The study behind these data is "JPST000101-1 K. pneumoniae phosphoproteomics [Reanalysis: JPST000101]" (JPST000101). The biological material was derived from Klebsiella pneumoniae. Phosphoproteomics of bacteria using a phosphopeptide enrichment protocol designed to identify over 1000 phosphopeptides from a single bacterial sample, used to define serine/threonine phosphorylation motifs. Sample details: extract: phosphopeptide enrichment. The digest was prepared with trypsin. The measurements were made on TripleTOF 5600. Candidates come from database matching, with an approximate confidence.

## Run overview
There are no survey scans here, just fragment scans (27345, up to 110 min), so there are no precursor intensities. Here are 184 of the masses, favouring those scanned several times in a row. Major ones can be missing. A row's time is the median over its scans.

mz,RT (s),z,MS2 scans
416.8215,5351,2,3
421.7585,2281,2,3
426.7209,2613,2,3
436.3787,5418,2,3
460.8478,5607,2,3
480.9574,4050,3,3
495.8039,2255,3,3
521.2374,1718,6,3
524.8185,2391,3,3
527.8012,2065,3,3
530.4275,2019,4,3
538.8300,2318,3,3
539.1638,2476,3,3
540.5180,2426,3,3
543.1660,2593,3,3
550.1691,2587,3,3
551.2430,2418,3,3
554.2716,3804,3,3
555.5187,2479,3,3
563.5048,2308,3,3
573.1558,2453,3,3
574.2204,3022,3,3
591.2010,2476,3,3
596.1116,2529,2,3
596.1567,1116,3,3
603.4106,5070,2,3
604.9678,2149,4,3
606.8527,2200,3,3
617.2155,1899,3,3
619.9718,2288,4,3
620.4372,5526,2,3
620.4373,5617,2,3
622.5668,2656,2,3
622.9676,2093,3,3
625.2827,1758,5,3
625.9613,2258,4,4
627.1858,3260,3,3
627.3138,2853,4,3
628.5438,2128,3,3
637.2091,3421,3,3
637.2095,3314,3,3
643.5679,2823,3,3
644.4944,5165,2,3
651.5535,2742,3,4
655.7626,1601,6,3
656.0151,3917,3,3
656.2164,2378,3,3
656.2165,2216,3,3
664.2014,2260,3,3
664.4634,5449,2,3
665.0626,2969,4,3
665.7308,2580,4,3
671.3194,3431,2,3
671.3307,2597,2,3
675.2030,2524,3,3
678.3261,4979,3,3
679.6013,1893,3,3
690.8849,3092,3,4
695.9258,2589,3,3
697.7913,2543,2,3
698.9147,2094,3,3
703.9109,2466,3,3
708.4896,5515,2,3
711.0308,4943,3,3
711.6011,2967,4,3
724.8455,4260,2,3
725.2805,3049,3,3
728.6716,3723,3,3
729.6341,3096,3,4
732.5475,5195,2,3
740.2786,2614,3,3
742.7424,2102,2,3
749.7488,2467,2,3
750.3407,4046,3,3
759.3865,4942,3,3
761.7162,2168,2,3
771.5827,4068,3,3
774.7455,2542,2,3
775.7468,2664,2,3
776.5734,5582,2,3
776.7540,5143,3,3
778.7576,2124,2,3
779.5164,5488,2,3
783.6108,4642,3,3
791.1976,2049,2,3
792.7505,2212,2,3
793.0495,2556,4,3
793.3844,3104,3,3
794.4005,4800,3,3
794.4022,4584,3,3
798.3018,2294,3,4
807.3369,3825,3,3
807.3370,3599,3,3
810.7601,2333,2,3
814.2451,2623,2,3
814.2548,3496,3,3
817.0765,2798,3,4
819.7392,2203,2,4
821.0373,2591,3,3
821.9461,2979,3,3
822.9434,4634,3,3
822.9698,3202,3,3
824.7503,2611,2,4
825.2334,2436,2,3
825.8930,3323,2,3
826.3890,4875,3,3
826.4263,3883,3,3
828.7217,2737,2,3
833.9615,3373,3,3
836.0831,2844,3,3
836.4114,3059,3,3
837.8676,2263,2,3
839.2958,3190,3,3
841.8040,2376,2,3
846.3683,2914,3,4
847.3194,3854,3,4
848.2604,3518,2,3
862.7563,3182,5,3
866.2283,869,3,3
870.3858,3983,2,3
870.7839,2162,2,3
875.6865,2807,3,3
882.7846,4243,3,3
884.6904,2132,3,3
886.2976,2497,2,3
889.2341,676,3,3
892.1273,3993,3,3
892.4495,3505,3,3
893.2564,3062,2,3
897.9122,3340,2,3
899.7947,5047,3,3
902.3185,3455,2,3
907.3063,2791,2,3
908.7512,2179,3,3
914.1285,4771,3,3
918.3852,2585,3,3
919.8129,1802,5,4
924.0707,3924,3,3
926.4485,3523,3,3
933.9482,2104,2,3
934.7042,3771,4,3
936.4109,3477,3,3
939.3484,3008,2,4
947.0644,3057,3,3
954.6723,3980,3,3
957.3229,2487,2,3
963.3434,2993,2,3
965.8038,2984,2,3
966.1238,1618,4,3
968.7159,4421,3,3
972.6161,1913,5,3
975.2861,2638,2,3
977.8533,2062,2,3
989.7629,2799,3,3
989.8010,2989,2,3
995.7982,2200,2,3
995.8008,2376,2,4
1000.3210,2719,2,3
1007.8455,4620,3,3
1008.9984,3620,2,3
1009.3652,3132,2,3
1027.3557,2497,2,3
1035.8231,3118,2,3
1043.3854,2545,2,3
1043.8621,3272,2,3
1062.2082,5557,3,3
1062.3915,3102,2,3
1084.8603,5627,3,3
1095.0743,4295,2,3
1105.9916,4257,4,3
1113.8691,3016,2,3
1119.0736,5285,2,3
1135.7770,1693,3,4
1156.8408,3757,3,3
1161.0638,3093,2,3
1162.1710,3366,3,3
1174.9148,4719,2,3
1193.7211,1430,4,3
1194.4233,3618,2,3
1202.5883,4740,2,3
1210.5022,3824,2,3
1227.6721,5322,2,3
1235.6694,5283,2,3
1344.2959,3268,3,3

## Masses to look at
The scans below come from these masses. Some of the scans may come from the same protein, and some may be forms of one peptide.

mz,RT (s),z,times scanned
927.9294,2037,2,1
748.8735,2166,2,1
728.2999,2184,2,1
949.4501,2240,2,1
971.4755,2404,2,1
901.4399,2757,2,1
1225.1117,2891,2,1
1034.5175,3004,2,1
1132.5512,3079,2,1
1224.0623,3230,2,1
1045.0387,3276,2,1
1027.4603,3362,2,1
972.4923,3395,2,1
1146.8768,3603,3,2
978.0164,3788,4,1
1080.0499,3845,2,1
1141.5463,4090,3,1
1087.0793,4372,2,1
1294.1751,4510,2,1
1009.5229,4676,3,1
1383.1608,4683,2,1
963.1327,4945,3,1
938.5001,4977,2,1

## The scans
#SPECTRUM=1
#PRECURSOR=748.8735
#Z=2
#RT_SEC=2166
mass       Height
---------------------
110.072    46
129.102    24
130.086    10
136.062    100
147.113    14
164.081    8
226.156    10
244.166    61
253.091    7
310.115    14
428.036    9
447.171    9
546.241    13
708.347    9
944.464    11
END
Leading candidate: N(deam)GHHVVLWGHDPK
ID confidence: 0.95
Lower-ranked matches: none
Interpreted peaks: 244.166 is y2 | 110.072 is Imm-H | 129.102 is y1-H2O | 147.113 is y1 | 310.115 is b3 | 546.241 is b5 | 944.464 is b8 | 130.086 is y1-NH3 | 226.156 is y2-H2O | 447.171 is b4 | 253.091 is internal-HD

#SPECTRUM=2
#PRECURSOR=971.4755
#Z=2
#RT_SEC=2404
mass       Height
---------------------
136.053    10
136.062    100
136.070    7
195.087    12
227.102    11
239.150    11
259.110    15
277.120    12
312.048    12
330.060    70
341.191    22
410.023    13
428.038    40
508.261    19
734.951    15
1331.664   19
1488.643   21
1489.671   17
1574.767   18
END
Leading candidate: VRHDVFESYPEELHGK
ID confidence: 0.60
Lower-ranked matches: none
Interpreted peaks: 341.191 is y3 | 508.261 is b4 | 239.150 is b2-NH3

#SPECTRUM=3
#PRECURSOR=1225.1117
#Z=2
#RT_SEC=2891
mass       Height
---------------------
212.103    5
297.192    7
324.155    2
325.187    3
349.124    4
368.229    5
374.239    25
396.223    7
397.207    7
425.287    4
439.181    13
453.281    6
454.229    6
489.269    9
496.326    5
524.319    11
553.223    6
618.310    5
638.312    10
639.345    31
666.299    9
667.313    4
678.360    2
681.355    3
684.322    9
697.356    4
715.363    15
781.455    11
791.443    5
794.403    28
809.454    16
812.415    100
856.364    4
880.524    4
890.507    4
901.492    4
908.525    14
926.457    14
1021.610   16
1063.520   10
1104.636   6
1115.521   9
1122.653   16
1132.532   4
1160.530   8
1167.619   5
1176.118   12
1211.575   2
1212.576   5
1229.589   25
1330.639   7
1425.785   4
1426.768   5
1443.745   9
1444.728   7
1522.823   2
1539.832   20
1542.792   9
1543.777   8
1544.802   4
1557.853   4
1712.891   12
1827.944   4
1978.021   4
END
Leading candidate: KGGPLADGIVITPS(ph)HNPPEDGGIK
ID confidence: 0.99
Lower-ranked matches: none
Interpreted peaks: 812.415 is y8 | 639.345 is b7 | 794.403 is y8-H2O | 374.239 is y4 | 1229.589 is y12-H3PO4 | 1539.832 is b16-H3PO4 | 1122.653 is b12 | 809.454 is b9 | 1021.610 is b11 | 715.363 is y7 | 926.457 is y9 | 908.525 is b10 | 439.181 is internal-PPED | 1712.891 is y17-H3PO4 | 1176.118 is parent-H3PO4++ | 781.455 is a9 | 524.319 is b6 | 1063.520 is y10 | 1443.745 is y14-H3PO4 | 1542.792 is y15-H3PO4 | 489.269 is y5 | 1330.639 is y13-H3PO4 | 397.207 is internal-PLAD | 453.281 is b5 | 553.223 is internal-PPEDGG | 1104.636 is b12-H2O | 454.229 is internal-PLADG | 496.326 is a6 | 212.103 is internal-NP | 791.443 is b9-H2O | 618.310 is y6 | 880.524 is a10 | 890.507 is b10-H2O | 425.287 is a5 | 1425.785 is b15-H3PO4 | 697.356 is y7-H2O | 1827.944 is y18-H3PO4 | 1978.021 is b20-H3PO4 | 325.187 is internal-GGPL | 678.360 is b8-H2O | 324.155 is internal-PPE

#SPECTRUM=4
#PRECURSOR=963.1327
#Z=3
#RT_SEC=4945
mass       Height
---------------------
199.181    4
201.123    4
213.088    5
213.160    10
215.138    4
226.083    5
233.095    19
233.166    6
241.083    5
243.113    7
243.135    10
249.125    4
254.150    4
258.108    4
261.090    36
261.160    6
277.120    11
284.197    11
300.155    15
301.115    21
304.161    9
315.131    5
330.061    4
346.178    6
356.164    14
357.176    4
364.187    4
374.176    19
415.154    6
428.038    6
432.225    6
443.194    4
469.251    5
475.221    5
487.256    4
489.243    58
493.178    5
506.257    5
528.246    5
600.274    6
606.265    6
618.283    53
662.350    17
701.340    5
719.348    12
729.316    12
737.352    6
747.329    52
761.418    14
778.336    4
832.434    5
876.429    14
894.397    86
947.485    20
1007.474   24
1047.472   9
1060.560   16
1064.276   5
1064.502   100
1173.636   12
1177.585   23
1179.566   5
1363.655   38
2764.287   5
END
Leading candidate: EMILSYLNQGDFIGELGLFEEGQER
ID confidence: 0.99
Lower-ranked matches: none
Interpreted peaks: 1064.502 is y9 | 894.397 is y7 | 489.243 is y4 | 618.283 is y5 | 747.329 is y6 | 1363.655 is y12 | 261.090 is b2 | 1007.474 is y8 | 1177.585 is y10 | 301.115 is internal-QGD | 374.176 is b3 | 233.095 is a2 | 300.155 is internal-IGE | 356.164 is b3-H2O | 719.348 is b6-H2O | 729.316 is y6-H2O | 277.120 is internal-FE | 284.197 is internal-LGL | 243.135 is internal-EL | 304.161 is y2 | 1047.472 is y9-NH3 | 261.160 is internal-FI | 346.178 is a3 | 415.154 is internal-NQGD | 432.225 is y3 | 233.166 is internal-FI-CO | 737.352 is b6 | 600.274 is y5-H2O | 469.251 is b4-H2O | 832.434 is b7-H2O | 315.131 is internal-EGQ | 249.125 is internal-FE-CO | 201.123 is internal-LS | 487.256 is b4 | 215.138 is internal-EL-CO | 357.176 is internal-GELG | 258.108 is internal-QE | 364.187 is internal-LSY

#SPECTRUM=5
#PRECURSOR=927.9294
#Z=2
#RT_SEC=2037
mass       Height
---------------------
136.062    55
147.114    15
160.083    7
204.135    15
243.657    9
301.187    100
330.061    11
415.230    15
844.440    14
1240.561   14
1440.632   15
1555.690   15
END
Leading candidate: LAMVLT(ph)GPEPAAAT(ph)APGK
ID confidence: 0.60
Lower-ranked matches: none
Interpreted peaks: 301.187 is y3 | 204.135 is y2 | 1440.632 is y14 | 415.230 is b4 | 147.114 is y1

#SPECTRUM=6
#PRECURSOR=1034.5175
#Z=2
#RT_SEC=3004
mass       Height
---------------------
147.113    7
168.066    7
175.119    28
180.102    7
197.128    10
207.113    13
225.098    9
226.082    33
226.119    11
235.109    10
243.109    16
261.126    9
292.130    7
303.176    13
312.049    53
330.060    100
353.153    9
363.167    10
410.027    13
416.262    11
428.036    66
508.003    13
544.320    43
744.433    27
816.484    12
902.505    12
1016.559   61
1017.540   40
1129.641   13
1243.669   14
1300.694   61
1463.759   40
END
Leading candidate: SFQNQYGNINSASIGAIQR
ID confidence: 0.99
Lower-ranked matches: none
Interpreted peaks: 1300.694 is y13 | 1016.559 is y10 | 544.320 is y5 | 1463.759 is y14 | 175.119 is y1 | 744.433 is y7 | 243.109 is internal-QN | 1243.669 is y12 | 207.113 is a2 | 1129.641 is y11 | 303.176 is y2 | 902.505 is y9 | 416.262 is y3 | 235.109 is b2 | 363.167 is b3 | 292.130 is internal-QY

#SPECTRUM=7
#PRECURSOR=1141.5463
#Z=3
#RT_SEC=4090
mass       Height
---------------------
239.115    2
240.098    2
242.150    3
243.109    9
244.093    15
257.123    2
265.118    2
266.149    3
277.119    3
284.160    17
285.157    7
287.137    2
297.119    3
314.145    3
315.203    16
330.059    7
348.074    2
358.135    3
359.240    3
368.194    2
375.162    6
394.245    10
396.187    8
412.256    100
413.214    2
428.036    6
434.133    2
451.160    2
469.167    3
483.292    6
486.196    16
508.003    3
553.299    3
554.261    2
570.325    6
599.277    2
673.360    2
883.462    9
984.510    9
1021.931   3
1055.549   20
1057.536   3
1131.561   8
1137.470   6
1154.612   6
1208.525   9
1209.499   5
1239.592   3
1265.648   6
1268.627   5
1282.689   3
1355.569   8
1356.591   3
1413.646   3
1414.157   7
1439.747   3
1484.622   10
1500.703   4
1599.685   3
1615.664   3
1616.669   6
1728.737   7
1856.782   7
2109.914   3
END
Leading candidate: YEEEVDRESAFEMLQQGVQVATGQQSAPPAK
ID confidence: 0.99
Lower-ranked matches: none
Interpreted peaks: 412.256 is y4 | 1055.549 is y11 | 315.203 is y3 | 1484.622 is b12 | 394.245 is y4-H2O | 883.462 is y9 | 984.510 is y10 | 1355.569 is b11 | 285.157 is internal-QGV | 1728.737 is b14 | 1856.782 is b15 | 483.292 is y5 | 1154.612 is y12 | 1265.648 is y13-NH3 | 1616.669 is b13 13C | 570.325 is y6 | 1137.470 is b9 | 1615.664 is b13 | 266.149 is internal-APP | 277.119 is internal-FE | 242.150 is y5++ | 314.145 is internal-QQG | 553.299 is y6-NH3 | 1282.689 is y13 | 287.137 is internal-TGQ | 413.214 is internal-QQGV | 257.123 is internal-QQ | 265.118 is a2
Another precursor seems to contribute: DQNQIPELNVYQC(cam)GTYTMHSLEEAQDIAR [z=3] - 244.093 is b2 | 358.135 is b3 | 359.240 is y3 | 486.196 is b4 | 599.277 is b5 | 673.360 is y6 | 1131.561 is y10 | 1268.627 is y11 | 1500.703 is y13

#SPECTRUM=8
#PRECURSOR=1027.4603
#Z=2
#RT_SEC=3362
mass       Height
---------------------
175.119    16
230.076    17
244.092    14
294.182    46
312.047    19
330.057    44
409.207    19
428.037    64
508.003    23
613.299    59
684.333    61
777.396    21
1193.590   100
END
Leading candidate: DNTGTENEPGNQLAGFDFK
ID confidence: 0.90
Lower-ranked matches: none
Interpreted peaks: 1193.590 is y11 | 684.333 is y6 | 613.299 is y5 | 294.182 is y2 | 409.207 is y3 | 230.076 is b2 | 244.092 is internal-EN

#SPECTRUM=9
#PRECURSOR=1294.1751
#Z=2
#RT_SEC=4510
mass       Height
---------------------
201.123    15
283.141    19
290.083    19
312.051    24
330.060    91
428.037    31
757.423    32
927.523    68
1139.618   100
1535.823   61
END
Leading candidate: GVGVYFVSQNPADIPDAVLGQLGNR selected as M+1
ID confidence: 0.60
Lower-ranked matches: none
Interpreted peaks: 1139.618 is y11 | 927.523 is y9 | 1535.823 is y15 | 757.423 is y7 | 283.141 is internal-NPA

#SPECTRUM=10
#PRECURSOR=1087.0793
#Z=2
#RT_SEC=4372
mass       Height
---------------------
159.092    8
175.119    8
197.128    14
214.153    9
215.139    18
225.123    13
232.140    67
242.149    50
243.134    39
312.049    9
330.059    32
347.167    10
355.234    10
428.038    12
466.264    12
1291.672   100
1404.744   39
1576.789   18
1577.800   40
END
Leading candidate: ELLQLGDLPTSGQITLFDGR
ID confidence: 0.90
Lower-ranked matches: none
Interpreted peaks: 1291.672 is y12 | 232.140 is y2 | 242.149 is internal-LQ | 243.134 is b2 | 1404.744 is y13 | 215.139 is a2 | 1576.789 is y15 | 225.123 is b2-H2O | 466.264 is b4-H2O | 355.234 is internal-LLQ | 347.167 is y3 | 214.153 is internal-LQ-CO | 175.119 is y1

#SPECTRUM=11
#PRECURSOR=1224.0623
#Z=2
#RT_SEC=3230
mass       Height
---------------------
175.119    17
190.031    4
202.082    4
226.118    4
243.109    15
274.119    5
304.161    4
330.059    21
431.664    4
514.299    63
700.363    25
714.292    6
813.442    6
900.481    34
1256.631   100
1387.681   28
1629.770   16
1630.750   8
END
Leading candidate: SNQNTC(cam)INQMPC(cam)VSLGEPIER
ID confidence: 0.99
Lower-ranked matches: none
Interpreted peaks: 1256.631 is y11 | 514.299 is y4 | 900.481 is y8 | 1387.681 is y12 | 700.363 is y6 | 175.119 is y1 | 1629.770 is y14 | 243.109 is internal-NQ | 813.442 is y7 | 304.161 is y2 | 202.082 is b2

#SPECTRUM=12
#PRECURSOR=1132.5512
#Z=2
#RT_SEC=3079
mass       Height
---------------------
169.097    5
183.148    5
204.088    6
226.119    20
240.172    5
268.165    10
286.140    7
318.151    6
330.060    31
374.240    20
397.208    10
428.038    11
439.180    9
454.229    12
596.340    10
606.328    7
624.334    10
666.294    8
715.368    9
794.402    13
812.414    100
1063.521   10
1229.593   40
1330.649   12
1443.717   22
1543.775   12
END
Compared with scan 3, this peptide measures about 185.12 Da lighter. The peaks in common include scan 3's y4, y7, y8 and y10. Moved by the same mass: that scan's b5 to 268.165 (b3 here), b7 to 454.229 (b5 here), b9 to 624.334 (b7 here).
Leading candidate: GPLADGIVITPS(ph)HNPPEDGGIK
ID confidence: 0.85
Lower-ranked matches: none
Interpreted peaks: 812.414 is y8 | 1229.593 is y12-H3PO4 | 1443.717 is y14-H3PO4 | 374.240 is y4 | 794.402 is y8-H2O | 454.229 is b5 | 596.340 is a7 | 397.208 is internal-PLAD | 1063.521 is y10 | 624.334 is b7 | 268.165 is b3 | 715.368 is y7 | 439.180 is internal-PPED | 606.328 is b7-H2O | 286.140 is internal-DGI | 240.172 is a3

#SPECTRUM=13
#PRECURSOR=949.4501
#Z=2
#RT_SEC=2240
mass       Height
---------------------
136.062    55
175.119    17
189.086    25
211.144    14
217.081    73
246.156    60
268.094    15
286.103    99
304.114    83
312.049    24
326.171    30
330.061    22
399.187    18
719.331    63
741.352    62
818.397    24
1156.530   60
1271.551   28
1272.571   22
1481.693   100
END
Leading candidate: SESLPLDSNHVNTEEAR
ID confidence: 0.99
Lower-ranked matches: none
Interpreted peaks: 1481.693 is y13 | 286.103 is b3-H2O | 304.114 is b3 | 217.081 is b2 | 719.331 is y6 | 741.352 is y13++ | 246.156 is y2 | 1156.530 is y10 | 326.171 is internal-PLD | 1271.551 is y11 | 189.086 is a2 | 818.397 is y7 | 399.187 is b4-H2O | 175.119 is y1 | 211.144 is internal-LP

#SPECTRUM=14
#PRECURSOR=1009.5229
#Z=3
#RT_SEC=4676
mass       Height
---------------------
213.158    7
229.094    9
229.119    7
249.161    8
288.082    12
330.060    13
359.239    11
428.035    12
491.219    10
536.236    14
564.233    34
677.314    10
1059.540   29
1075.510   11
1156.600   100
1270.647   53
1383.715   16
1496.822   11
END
Leading candidate: N(deam)GDYLILDAVNNQVLINPSNEQIEALR
ID confidence: 0.85
Lower-ranked matches: none
Interpreted peaks: 1156.600 is y10 | 1270.647 is y11 | 564.233 is b5 | 1059.540 is y9 | 1383.715 is y12 | 536.236 is a5 | 288.082 is b3 | 1075.510 is b10 | 1496.822 is y13 | 359.239 is y3 | 677.314 is b6 | 229.094 is internal-NN | 213.158 is internal-VL | 229.119 is internal-LD

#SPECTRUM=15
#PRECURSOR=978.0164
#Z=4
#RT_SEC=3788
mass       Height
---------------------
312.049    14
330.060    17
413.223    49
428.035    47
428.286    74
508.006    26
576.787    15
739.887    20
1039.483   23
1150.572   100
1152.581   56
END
Leading candidate: RAGQPAQQSDLINVAQLTAQYYVLKPEVGNAEHAVK selected as M+2
ID confidence: 0.45
Lower-ranked matches: RAGQPAQQSDLINVAQLTAQ(deam)YYVLKPEVGNAEHAVK selected as M+1 0.05; RAGQPAQQSDLINVAQ(deam)LTAQYYVLKPEVGNAEHAVK selected as M+1 0.05
Interpreted peaks, taking the likeliest candidate: 1150.572 is y11 | 1152.581 is b11 | 413.223 is b4 | 1039.483 is b10 | 739.887 is b14++ | 576.787 is b11++

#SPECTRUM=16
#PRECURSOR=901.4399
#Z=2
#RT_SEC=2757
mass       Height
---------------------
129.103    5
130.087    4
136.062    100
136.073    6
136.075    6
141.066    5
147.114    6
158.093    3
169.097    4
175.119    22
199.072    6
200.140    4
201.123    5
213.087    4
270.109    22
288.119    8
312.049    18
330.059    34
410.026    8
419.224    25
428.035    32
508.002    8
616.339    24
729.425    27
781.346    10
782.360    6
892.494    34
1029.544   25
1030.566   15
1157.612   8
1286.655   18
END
Leading candidate: ASEVEEQHYLAELQR
ID confidence: 0.99
Lower-ranked matches: none
Interpreted peaks: 892.494 is y7 | 729.425 is y6 | 1029.544 is y8 | 616.339 is y5 | 175.119 is y1 | 270.109 is b3-H2O | 1286.655 is y10 | 1157.612 is y9 | 288.119 is b3 | 136.075 is Imm-Y | 141.066 is b2-H2O | 158.093 is y1-NH3

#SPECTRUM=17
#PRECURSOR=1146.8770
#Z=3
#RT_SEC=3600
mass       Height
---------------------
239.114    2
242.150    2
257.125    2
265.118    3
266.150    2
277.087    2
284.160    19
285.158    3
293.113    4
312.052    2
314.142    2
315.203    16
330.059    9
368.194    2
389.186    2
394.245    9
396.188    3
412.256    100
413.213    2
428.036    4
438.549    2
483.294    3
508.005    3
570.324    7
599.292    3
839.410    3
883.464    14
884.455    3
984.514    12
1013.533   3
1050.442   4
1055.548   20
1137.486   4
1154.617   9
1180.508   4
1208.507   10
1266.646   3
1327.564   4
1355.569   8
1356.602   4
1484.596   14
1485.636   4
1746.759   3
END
Compared with scan 7, this peptide measures about 15.99 Da heavier. Recurring here: scan 7's y4, y5, y5++, y6, y9, y10, y11 and y12.
Leading candidate: YEEEVDRESAFEM(ox)LQQGVQVATGQQSAPPAK
ID confidence: 0.90
Lower-ranked matches: none
Interpreted peaks: 412.256 is y4 | 1055.548 is y11 | 315.203 is y3 | 883.464 is y9 | 984.514 is y10 | 1208.507 is b10 | 394.245 is y4-H2O | 1154.617 is y12 | 1355.569 is b11 | 570.324 is y6 | 1050.442 is b8 | 293.113 is b2 | 1180.508 is a10 | 285.158 is internal-QGV | 483.294 is y5 | 265.118 is a2 | 389.186 is internal-M(ox)LQ | 242.150 is y5++ | 266.150 is internal-APP | 257.125 is internal-QQ | 413.213 is internal-QQGV | 277.087 is internal-EM(ox)

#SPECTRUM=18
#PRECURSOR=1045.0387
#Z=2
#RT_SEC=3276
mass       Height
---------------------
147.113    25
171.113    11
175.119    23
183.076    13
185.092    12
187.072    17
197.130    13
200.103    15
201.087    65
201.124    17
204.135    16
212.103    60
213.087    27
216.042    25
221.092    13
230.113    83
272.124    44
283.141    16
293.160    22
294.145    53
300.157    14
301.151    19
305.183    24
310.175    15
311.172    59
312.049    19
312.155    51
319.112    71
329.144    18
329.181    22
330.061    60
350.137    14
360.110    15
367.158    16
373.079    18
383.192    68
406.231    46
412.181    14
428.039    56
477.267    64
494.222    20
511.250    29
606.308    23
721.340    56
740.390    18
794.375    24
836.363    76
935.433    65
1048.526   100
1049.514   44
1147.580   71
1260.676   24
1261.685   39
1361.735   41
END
Leading candidate: QTVAEAQTLVLVDDEATTGK
ID confidence: 0.99
Lower-ranked matches: none
Interpreted peaks: 1048.526 is y10 | 230.113 is b2 | 836.363 is y8 | 1147.580 is y11 | 383.192 is b4-NH3 | 935.433 is y9 | 201.087 is internal-AE | 477.267 is y5 | 212.103 is b2-H2O | 311.172 is b3-H2O | 721.340 is y7 | 312.155 is b3-NH3 | 406.231 is y4 | 272.124 is internal-AEA | 1361.735 is y13 | 511.250 is b5-H2O | 213.087 is b2-NH3 | 147.113 is y1 | 305.183 is y3 | 1260.676 is y12 | 606.308 is y6 | 329.181 is b3 | 301.151 is internal-AQT | 329.144 is internal-EAQ | 201.124 is internal-TV | 204.135 is y2 | 283.141 is internal-AQT-H2O | 200.103 is internal-AQ | 300.157 is internal-VAE | 183.076 is internal-AE-H2O | 171.113 is internal-VA

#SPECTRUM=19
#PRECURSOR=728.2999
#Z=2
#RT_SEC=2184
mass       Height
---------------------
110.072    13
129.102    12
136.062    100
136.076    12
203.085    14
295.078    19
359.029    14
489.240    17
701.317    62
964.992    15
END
Leading candidate: M(ox)M(ox)TMLDPDNAER
ID confidence: 0.80
Lower-ranked matches: M(ox)MTM(ox)LDPDNAER 0.05
Interpreted peaks, taking the likeliest candidate: 701.317 is y6 | 295.078 is b2 | 489.240 is y4

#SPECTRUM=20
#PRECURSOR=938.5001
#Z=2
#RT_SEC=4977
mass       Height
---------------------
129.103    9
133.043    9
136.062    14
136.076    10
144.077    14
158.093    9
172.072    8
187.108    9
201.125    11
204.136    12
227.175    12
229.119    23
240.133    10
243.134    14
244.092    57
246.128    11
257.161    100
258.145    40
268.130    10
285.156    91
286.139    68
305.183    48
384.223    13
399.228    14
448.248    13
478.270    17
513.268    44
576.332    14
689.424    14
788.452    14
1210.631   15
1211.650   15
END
Leading candidate: DGIIMC(cam)LLAAEITAVTGK
ID confidence: 0.90
Lower-ranked matches: none
Interpreted peaks: 286.139 is b3 | 305.183 is y3 | 258.145 is a3 | 689.424 is y7 | 399.228 is b4 | 576.332 is y6 | 204.136 is y2 | 268.130 is b3-H2O | 129.103 is y1-H2O | 133.043 is Imm-C(cam) | 187.108 is y2-NH3

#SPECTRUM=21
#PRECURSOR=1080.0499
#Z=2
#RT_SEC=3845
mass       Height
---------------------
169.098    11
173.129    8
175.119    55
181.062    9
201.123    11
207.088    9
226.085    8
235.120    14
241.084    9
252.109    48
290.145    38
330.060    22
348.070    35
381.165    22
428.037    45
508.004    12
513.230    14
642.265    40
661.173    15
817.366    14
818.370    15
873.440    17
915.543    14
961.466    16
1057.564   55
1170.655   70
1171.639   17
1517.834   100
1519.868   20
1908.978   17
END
Leading candidate: HNFNEPHILAIAQAIAEDR
ID confidence: 0.90
Lower-ranked matches: none
Interpreted peaks: 1517.834 is y14 | 1170.655 is y11 | 175.119 is y1 | 1057.564 is y10 | 252.109 is b2 | 642.265 is b5 | 290.145 is y2 | 381.165 is b3-H2O | 873.440 is y8 | 235.120 is internal-PH

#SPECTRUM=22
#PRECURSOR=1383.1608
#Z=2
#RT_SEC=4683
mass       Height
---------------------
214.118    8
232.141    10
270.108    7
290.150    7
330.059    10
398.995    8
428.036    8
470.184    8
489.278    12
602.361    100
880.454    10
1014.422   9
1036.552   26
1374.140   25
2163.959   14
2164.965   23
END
Leading candidate: EAAESLFENLFFSEDRYDLSAVGR
ID confidence: 0.60
Lower-ranked matches: none
Interpreted peaks: 602.361 is y6 | 1036.552 is y9 | 1374.140 is parent-H2O++ | 2164.965 is b18 13C | 2163.959 is b18 | 489.278 is y5 | 232.141 is y2 | 880.454 is y8 | 470.184 is b5-H2O

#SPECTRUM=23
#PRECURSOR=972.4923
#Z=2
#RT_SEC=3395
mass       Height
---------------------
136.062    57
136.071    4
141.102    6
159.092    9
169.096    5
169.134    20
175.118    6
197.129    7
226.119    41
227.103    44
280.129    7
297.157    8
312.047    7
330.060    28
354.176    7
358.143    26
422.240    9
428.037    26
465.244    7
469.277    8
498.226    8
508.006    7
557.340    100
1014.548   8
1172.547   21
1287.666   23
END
Leading candidate: LSPEMVSADTLAGDPITAR
ID confidence: 0.60
Lower-ranked matches: none
Interpreted peaks: 557.340 is y5 | 358.143 is internal-PEM | 1287.666 is y13 | 1014.548 is y10 | 175.118 is y1

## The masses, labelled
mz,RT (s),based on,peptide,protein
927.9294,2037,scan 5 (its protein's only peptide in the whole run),LAMVLT(ph)GPEPAAAT(ph)APGK (uncertain),"Uncharacterized protein (A0A3S6QAP1), if the peptide is right (rests on one peptide)"
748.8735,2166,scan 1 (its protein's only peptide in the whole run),N(deam)GHHVVLWGHDPK,gpsA (rests on one peptide)
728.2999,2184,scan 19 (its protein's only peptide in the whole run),M(ox)M(ox)TMLDPDNAER (site uncertain),yfbU (rests on one peptide)
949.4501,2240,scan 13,SESLPLDSNHVNTEEAR,aspS
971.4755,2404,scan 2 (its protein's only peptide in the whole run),VRHDVFESYPEELHGK (uncertain),"Methyltransferase type 12 domain-containing protein (A0A377YRP2), if the peptide is right (rests on one peptide)"
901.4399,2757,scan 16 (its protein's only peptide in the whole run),ASEVEEQHYLAELQR,SIS domain-containing protein (A0A485VQE8) (rests on one peptide)
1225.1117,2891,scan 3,KGGPLADGIVITPS(ph)HNPPEDGGIK,pgm
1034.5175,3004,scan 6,SFQNQYGNINSASIGAIQR,Helicase HerA-like C-terminal domain-containing protein (A0A422ZFW0)
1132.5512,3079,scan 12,GPLADGIVITPS(ph)HNPPEDGGIK,pgm
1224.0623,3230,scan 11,SNQNTC(cam)INQMPC(cam)VSLGEPIER,rpoB
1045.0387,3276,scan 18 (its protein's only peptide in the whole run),QTVAEAQTLVLVDDEATTGK,Protein of uncharacterized function (DUF3706) (A0A377ZS33) (rests on one peptide)
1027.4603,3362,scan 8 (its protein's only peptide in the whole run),DNTGTENEPGNQLAGFDFK,Surface assembly of capsule (Q5XL56) (rests on one peptide)
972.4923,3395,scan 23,LSPEMVSADTLAGDPITAR (uncertain),"pgm, if the peptide is right"
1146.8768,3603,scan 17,YEEEVDRESAFEM(ox)LQQGVQVATGQQSAPPAK,Helicase HerA-like C-terminal domain-containing protein (A0A422ZFW0)
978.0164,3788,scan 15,RAGQPAQQSDLINVAQLTAQYYVLKPEVGNAEHAVK selected as M+2 (only a guess),"pgm, if the peptide is right"
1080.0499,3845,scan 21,HNFNEPHILAIAQAIAEDR,pgm
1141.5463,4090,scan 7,YEEEVDRESAFEMLQQGVQVATGQQSAPPAK,Helicase HerA-like C-terminal domain-containing protein (A0A422ZFW0)
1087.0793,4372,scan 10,ELLQLGDLPTSGQITLFDGR,rpoB
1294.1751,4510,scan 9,GVGVYFVSQNPADIPDAVLGQLGNR selected as M+1 (uncertain),"Helicase HerA-like C-terminal domain-containing protein (A0A422ZFW0), if the peptide is right"
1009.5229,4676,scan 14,N(deam)GDYLILDAVNNQVLINPSNEQIEALR,ptsI
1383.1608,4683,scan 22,EAAESLFENLFFSEDRYDLSAVGR (uncertain),"rpoB, if the peptide is right"
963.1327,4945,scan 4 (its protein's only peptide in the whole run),EMILSYLNQGDFIGELGLFEEGQER,crp (rests on one peptide)
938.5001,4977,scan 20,DGIIMC(cam)LLAAEITAVTGK,pgm

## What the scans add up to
- Scans 3, 12, 20 and 21: 4 peptides of Phosphoglucomutase (pgm, A0A332H176). These scans cover residues 54-72, 133-156 and 410-427 of its 546 residues. Scans 15 and 23 may belong here too.
- Scans 6, 7 and 17: 2 peptides of Helicase HerA-like C-terminal domain-containing protein (B5L96_30705, A0A422ZFW0). These scans cover residues 167-185 and 408-438 of its 500 residues. Scan 9 may belong here too.
- Scans 10 and 11: 2 peptides of DNA-directed RNA polymerase subunit beta (rpoB, A6TGP0). These scans cover residues 759-779 and 1197-1216 of its 1342 residues. Scan 22 may belong here too.